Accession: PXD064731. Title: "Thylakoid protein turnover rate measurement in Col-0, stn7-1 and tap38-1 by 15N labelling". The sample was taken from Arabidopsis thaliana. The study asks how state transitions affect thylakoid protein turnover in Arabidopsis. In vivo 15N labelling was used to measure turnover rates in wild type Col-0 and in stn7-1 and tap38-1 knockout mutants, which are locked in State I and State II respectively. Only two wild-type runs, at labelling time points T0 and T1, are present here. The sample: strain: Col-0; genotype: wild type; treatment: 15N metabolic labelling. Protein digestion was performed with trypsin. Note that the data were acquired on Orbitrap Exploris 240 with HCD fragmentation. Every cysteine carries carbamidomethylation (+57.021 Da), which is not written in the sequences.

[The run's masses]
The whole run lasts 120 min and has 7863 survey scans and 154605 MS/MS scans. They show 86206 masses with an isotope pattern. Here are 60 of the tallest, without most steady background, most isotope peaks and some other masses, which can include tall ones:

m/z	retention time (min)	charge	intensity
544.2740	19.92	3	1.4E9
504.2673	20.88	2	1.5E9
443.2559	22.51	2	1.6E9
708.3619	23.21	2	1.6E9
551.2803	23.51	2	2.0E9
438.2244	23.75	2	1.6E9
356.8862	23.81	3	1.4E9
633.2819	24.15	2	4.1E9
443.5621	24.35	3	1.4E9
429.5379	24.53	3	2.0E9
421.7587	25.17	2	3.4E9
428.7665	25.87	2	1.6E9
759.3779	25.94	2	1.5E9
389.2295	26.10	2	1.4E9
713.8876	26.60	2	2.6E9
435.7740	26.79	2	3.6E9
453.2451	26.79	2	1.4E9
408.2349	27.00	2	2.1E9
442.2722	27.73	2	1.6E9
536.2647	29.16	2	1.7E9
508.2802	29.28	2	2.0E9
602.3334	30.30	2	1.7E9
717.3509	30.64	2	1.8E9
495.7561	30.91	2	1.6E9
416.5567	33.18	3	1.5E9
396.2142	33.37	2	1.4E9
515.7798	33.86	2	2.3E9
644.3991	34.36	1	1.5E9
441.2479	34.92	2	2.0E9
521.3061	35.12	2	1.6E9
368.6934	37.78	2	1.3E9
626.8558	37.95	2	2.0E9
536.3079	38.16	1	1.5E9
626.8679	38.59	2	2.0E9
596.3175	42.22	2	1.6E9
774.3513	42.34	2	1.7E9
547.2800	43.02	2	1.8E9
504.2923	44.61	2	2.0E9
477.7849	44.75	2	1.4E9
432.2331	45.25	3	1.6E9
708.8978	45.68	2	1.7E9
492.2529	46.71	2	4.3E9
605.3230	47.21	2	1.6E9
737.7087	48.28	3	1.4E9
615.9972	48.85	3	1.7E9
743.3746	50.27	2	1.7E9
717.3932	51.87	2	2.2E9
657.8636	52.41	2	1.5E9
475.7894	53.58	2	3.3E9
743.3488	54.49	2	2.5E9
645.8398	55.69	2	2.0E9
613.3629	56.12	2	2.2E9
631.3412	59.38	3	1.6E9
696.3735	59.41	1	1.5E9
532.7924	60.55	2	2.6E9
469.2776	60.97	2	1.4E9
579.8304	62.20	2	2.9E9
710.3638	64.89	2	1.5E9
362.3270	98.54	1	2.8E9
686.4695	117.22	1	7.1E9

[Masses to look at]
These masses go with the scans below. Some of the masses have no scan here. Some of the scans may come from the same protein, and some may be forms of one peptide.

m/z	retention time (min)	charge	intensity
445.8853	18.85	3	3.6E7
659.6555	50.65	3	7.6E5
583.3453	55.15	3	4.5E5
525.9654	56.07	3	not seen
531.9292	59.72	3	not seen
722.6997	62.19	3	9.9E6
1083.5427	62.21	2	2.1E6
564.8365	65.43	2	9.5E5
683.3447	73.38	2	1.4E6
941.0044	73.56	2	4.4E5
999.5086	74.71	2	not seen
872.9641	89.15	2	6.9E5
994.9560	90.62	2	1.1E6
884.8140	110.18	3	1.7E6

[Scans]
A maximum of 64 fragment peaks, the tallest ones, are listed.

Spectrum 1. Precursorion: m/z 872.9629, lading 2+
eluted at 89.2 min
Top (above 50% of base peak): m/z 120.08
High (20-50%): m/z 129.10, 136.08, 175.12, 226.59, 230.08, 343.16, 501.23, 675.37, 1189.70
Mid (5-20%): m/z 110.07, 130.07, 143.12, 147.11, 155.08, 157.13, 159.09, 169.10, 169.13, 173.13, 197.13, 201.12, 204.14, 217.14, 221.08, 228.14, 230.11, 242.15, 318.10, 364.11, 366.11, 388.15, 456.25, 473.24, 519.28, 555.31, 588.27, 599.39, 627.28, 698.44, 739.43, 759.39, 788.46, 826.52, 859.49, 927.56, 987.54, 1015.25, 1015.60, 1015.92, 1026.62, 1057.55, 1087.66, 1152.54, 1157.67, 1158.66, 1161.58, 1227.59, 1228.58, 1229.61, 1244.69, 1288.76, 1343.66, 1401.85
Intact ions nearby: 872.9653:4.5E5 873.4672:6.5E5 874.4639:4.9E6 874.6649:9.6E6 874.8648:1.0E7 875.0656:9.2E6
Peak assignments:
immonium F: 120.08
y1-H2O: 129.10
y1: 147.11
y2: 204.14
int(ALG): 242.15
b3: 388.15
a4: 473.24
b4: 501.23
y5: 519.28
b5: 588.27
b6-H2O: 627.28
y7: 675.37
y8: 788.46
y9: 859.49
y10: 987.54
y13: 1244.69
Assignment: (-17.03)-QEFISGLQALGVDSIGK [secure]
Protein: Defective in cullin neddylation protein (At3g12760, Q9LTV9)
Further peaks fit a co-eluting peptide: DNILVYVTQVPTLLR/2 at m/z 872.51, with y1 175.12, b2 230.08, b3 343.16, b4 456.25, y5 599.39, y7 826.52, y8 927.56, y10 1189.70, y11 1288.76, y12 1401.85

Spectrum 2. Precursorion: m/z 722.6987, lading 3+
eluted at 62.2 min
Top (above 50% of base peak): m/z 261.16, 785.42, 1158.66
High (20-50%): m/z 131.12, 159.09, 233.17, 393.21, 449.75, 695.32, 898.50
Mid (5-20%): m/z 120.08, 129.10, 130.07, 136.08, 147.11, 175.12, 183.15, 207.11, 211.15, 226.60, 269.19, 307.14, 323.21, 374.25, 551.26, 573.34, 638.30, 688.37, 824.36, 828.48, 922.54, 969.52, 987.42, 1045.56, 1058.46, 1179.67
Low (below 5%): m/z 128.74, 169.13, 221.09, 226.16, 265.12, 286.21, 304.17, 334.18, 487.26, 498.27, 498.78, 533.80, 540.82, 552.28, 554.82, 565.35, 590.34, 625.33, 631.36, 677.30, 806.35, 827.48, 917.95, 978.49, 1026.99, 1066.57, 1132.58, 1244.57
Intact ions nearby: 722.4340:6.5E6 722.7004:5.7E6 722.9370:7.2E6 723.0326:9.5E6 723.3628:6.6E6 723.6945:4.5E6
Peak assignments:
immonium F: 120.08
y1-H2O: 129.10
immonium Y: 136.08
y1: 147.11
immonium W: 159.09
a2: 183.15
b2: 211.15
y2: 307.14
int(PPK): 323.21
int(PLEF): 487.26
y4: 551.26
b9++: 554.82
b10++: 590.34
y5: 638.30
y6-H2O: 677.30
y6: 695.32
y7-H2O: 806.35
y7: 824.36
b8: 922.54
y16++: 978.49
y8: 987.42
y17++: 1026.99
y9: 1058.46
b10: 1179.67
Assignment: LPPKPLEFWAYEGSPFCK [secure]
Protein: Thioredoxin family protein (MED24.18, Q940I2)

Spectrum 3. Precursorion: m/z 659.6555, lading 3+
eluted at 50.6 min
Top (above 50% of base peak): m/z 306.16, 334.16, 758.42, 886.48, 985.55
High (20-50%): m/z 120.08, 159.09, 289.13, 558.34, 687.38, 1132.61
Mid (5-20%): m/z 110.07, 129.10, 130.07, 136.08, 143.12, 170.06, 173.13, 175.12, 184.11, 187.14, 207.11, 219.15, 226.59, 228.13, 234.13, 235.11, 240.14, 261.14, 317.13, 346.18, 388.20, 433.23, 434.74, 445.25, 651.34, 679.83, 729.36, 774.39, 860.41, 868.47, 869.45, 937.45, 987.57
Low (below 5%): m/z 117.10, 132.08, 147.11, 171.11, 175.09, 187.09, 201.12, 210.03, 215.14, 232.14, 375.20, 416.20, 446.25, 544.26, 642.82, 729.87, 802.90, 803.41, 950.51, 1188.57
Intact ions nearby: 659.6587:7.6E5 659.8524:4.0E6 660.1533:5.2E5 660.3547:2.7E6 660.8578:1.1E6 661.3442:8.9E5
Peak assignments:
immonium H: 110.07
immonium F: 120.08
immonium Y: 136.08
y1: 175.12
b3-H2O: 240.14
y11++: 679.83
y12++: 729.36
y6: 774.39
y13++: 802.90
y14++: 860.41
y7: 937.45
Assignment: GSLDFVGINHYTTYYAR [probable]
Protein: Beta-glucosidase 40 (BGLU40, Q9FZE0)
Further peaks fit a co-eluting peptide: WFVQAELVNGR/2 at m/z 659.85, with y2 232.14, b2 334.16, y3 346.18, b3 433.23, y4 445.25, y5 558.34, y6 687.38, y7 758.42, y8 886.48, y9 985.55, y10 1132.61

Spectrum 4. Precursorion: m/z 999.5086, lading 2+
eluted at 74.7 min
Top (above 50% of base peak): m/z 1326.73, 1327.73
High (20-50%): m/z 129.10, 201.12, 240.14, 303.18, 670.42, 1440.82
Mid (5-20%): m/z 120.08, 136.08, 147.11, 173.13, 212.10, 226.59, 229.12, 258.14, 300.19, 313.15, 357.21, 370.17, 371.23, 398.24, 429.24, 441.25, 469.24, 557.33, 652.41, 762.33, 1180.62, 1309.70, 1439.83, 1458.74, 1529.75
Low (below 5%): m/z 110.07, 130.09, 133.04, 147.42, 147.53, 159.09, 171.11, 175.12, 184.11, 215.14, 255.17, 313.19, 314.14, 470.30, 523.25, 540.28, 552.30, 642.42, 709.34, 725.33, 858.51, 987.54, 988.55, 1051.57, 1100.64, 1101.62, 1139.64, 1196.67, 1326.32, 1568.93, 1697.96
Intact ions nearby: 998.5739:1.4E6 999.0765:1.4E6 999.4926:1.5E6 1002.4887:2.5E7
Peak assignments:
immonium F: 120.08
y1-H2O: 129.10
y1-NH3: 130.09
immonium Y: 136.08
y1: 147.11
a2: 184.11
b2: 212.10
b3: 313.15
b4: 370.17
a5: 441.25
b5: 469.24
b6-NH3: 523.25
b6: 540.28
y4: 552.30
y9: 1051.57
y10: 1180.62
y12: 1458.74
y13: 1529.75
Assignment: PNTGVAMFESAEIVEYLK [secure]
Protein: Thioredoxin family protein (MED24.18, Q940I2)

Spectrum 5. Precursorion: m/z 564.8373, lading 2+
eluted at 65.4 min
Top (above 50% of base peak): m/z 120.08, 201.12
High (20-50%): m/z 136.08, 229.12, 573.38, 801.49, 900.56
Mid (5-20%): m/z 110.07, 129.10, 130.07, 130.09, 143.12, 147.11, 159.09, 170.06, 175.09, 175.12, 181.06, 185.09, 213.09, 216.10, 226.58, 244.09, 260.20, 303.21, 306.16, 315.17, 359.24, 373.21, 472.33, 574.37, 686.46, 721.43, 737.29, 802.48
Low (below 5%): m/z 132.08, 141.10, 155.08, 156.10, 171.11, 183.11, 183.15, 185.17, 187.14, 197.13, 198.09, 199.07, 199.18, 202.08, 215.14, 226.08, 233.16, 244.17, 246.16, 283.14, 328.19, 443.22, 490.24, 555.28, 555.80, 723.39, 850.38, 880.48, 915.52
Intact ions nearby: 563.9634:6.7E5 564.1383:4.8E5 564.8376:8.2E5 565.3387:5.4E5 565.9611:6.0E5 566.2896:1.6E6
Peak assignments:
y1: 175.12
a2: 201.12
b2: 229.12
y2: 246.16
b3: 328.19
y3: 359.24
b4: 443.22
y4: 472.33
y5: 573.38
y6: 686.46
y7: 801.49
y8: 900.56
Assignment: DIVDITLIAR [secure]
Protein: Phosphoinositide phosphatase SAC7 (SAC7, Q9C5G5) (or a close relative)

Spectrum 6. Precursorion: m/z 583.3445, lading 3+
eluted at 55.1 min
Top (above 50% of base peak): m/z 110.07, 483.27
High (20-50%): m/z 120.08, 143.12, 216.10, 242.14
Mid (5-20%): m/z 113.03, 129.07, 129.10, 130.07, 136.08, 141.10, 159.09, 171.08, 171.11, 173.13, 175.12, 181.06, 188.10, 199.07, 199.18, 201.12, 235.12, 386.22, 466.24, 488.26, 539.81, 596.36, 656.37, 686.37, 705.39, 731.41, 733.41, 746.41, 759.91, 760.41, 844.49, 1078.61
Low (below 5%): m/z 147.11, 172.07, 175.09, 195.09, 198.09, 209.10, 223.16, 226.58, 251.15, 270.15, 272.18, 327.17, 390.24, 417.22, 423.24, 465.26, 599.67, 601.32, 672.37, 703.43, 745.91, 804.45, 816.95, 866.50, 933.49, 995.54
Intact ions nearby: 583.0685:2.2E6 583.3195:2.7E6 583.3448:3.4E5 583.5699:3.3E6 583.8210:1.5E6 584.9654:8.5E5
Peak assignments:
immonium H: 110.07
a2: 173.13
y1: 175.12
b2: 201.12
b3-H2O: 270.15
int(HIAT): 423.24
y10++: 539.81
b14-H2O++: 672.37
y7: 731.41
y8: 844.49
y10: 1078.61
Assignment: LSSLLGVPHIATGDLVR [probable]
Protein: Probable adenylate kinase 6, chloroplastic (At2g39270, Q84JF7)
Further peaks fit a co-eluting peptide: TNFGIGHSIKDLLEAHIPPGGR/4 at m/z 583.07, with b2 216.10, y4 386.22, y5 483.27, y6 596.36, y7 733.41, y8 804.45, y9 933.49

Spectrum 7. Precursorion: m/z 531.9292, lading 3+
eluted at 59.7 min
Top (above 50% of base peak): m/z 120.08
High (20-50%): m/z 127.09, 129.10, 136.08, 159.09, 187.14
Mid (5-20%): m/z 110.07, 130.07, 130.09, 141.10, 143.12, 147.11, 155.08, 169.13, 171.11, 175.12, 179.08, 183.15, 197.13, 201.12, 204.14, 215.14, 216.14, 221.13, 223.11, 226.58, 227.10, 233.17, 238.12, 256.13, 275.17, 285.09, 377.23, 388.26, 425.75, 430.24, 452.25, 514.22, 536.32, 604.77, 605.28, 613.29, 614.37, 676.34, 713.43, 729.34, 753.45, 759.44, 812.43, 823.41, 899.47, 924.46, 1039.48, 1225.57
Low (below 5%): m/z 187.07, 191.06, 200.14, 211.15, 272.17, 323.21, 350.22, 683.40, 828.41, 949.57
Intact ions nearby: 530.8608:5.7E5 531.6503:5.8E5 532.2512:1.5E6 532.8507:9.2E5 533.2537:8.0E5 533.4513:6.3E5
Peak assignments:
immonium H: 110.07
immonium F: 120.08
a2: 127.09
y1-H2O: 129.10
y1-NH3: 130.09
y1: 147.11
b2: 155.08
immonium W: 159.09
int(TI-CO): 187.14
int(TI-H2O): 197.13
y2: 204.14
int(TI): 215.14
b3-H2O: 238.12
b3: 256.13
y4: 452.25
y10-NH3++: 604.77
y10++: 613.29
y6: 676.34
y7: 823.41
y8: 924.46
y9: 1039.48
y10: 1225.57
Assignment: GPTIWDTFSHTFGK [secure]
Protein: Beta-glucosidase 40 (BGLU40, Q9FZE0)

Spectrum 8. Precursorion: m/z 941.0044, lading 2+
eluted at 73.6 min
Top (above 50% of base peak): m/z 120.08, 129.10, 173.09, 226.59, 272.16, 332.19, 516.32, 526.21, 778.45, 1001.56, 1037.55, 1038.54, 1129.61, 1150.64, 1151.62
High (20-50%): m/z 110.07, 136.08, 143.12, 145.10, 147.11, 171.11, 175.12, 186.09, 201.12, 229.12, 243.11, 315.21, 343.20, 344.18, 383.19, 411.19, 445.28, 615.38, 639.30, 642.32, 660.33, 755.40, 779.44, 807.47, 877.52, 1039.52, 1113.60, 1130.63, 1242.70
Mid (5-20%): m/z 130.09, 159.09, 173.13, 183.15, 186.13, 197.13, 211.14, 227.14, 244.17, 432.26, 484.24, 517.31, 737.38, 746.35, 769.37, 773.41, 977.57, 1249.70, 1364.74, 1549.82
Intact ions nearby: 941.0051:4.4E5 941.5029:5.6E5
Peak assignments:
immonium H: 110.07
immonium Y: 136.08
y1: 175.12
a4: 383.19
b4: 411.19
y4: 432.26
b5: 526.21
b6: 639.30
y7: 807.47
y9: 1001.56
y10: 1129.61
y11: 1242.70
Assignment: (-17.03)-QDAIDLLQGHYIVAVSR [secure]
Protein: Phosphoinositide phosphatase SAC7 (SAC7, Q9C5G5)

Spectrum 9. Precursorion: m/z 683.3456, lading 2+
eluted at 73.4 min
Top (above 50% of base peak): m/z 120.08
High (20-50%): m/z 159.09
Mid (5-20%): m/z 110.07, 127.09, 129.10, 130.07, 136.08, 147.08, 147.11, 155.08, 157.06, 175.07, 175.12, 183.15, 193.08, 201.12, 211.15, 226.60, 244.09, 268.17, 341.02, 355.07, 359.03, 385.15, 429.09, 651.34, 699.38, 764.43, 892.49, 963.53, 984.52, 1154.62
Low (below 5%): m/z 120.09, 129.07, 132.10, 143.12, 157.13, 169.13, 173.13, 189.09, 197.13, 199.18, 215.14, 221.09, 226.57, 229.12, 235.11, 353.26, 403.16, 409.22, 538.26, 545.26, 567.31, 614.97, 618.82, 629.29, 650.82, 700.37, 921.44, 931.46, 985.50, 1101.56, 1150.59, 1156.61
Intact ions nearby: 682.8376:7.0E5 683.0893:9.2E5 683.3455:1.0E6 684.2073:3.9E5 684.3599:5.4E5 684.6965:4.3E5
Peak assignments:
immonium F: 120.08
immonium W: 159.09
y1: 175.12
a2: 189.09
b3-H2O: 385.15
b3: 403.16
y3: 409.22
y4: 538.26
y5: 651.34
y6: 764.43
y7: 892.49
y8: 963.53
Assignment: DTWAQLLEFSR [secure]
Protein: Defective in cullin neddylation protein (At3g12760, Q9LTV9)

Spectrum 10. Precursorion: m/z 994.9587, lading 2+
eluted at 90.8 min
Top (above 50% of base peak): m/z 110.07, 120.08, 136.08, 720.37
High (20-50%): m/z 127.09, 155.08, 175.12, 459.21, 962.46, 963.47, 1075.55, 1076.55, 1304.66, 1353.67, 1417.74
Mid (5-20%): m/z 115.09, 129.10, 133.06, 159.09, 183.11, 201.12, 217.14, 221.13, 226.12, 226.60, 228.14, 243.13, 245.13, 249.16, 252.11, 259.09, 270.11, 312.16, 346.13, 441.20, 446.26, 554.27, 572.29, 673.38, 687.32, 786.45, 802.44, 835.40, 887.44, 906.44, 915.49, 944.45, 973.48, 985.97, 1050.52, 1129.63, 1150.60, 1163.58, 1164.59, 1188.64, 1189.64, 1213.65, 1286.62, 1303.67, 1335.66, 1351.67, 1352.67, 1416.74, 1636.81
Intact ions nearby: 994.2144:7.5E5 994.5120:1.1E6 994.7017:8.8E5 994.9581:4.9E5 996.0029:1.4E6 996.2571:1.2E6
Peak assignments: no ion series assigned
Assignment: no peptide assigned

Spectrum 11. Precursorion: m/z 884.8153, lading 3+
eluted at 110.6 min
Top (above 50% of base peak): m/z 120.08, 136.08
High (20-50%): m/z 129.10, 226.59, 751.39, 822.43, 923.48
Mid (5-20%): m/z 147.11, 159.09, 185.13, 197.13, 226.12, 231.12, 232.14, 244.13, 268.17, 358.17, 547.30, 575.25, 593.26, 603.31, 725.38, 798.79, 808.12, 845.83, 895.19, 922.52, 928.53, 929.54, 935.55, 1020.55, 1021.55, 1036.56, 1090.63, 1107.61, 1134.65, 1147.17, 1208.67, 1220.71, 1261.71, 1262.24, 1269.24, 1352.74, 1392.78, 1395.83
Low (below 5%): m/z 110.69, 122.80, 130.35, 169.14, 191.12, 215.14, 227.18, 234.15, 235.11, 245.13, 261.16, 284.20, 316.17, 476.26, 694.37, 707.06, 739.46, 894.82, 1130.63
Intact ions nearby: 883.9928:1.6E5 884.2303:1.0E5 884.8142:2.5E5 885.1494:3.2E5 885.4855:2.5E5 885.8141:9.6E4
Peak assignments:
immonium F: 120.08
immonium Y: 136.08
int(AL): 185.13
int(VP): 197.13
int(LT): 215.14
y2: 232.14
int(AMI): 316.17
y4: 476.26
y5: 547.30
b6-H2O: 575.25
b6: 593.26
y6: 694.37
y15++: 725.38
y7: 751.39
y8: 822.43
y9: 923.48
y10: 1036.56
y11: 1107.61
y23++: 1130.63
y12: 1208.67
y14: 1392.78
Assignment: YGDGTVPLSLSLGALTAITAGFAMIGR [secure]
Protein: Thioredoxin family protein (MED24.18, Q940I2)

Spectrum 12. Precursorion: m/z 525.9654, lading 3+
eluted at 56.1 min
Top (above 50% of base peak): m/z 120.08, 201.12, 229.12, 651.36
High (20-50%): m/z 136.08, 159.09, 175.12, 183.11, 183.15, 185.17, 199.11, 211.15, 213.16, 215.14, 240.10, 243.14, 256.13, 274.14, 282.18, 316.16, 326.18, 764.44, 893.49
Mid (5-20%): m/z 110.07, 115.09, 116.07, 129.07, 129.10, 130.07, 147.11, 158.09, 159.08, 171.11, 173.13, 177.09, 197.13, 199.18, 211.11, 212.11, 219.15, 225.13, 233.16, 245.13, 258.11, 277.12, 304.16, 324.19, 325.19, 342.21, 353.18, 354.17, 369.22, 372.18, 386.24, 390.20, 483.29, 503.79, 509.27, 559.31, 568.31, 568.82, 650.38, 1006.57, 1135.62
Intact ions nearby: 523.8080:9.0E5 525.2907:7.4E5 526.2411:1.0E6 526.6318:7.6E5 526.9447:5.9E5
Peak assignments:
immonium H: 110.07
y1-NH3: 158.09
y1: 175.12
a2: 201.12
b2-H2O: 211.11
b2: 229.12
y2: 304.16
b3-H2O: 324.19
y5++: 326.18
b3: 342.21
int(ELE-H2O): 354.17
int(ELE): 372.18
y8++: 503.79
y9-H2O++: 559.31
y9++: 568.31
y5: 651.36
y6: 764.44
y7: 893.49
y8: 1006.57
y9: 1135.62
Assignment: EVLVELELPHIQ(+0.98)R [secure]
Protein: Thioredoxin family protein (MED24.18, Q940I2)

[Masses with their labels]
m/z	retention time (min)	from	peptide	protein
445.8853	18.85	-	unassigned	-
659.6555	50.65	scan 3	GSLDFVGINHYTTYYAR	BGLU40
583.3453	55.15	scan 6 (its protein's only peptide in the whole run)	LSSLLGVPHIATGDLVR	At2g39270 (rests on one peptide)
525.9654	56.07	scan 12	EVLVELELPHIQ(+0.98)R	MED24.18
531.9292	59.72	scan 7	GPTIWDTFSHTFGK	BGLU40
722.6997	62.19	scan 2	LPPKPLEFWAYEGSPFCK	MED24.18
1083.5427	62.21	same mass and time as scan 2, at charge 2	LPPKPLEFWAYEGSPFCK	MED24.18
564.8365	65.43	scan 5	DIVDITLIAR	SAC7 (or a close relative)
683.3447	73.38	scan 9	DTWAQLLEFSR	Defective in cullin neddylation protein (Q9LTV9)
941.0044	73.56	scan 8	(-17.03)-QDAIDLLQGHYIVAVSR	SAC7
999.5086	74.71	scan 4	PNTGVAMFESAEIVEYLK	MED24.18
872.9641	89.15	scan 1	(-17.03)-QEFISGLQALGVDSIGK	Defective in cullin neddylation protein (Q9LTV9)
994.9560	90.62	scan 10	unassigned	-
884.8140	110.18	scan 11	YGDGTVPLSLSLGALTAITAGFAMIGR	MED24.18

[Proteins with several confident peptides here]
- Scans 1 and 9: 2 peptides of Defective in cullin neddylation protein (At3g12760, Q9LTV9). These scans cover residues 114-130 and 206-216 of its 250 residues.
- Scans 2, 4, 11 and 12: 4 peptides of Thioredoxin family protein (MED24.18, Q940I2). These scans cover residues 219-245, 257-274, 278-290 and 317-334 of its 339 residues.
- Scans 3 and 7: 2 peptides of Beta-glucosidase 40 (BGLU40, Q9FZE0). These scans cover residues 62-75 and 331-347 of its 510 residues.
- Scans 5 and 8: 2 peptides of Phosphoinositide phosphatase SAC7 (SAC7, Q9C5G5). These scans cover residues 211-220 and 499-515 of its 597 residues. 1 of the peptides could also come from a close relative.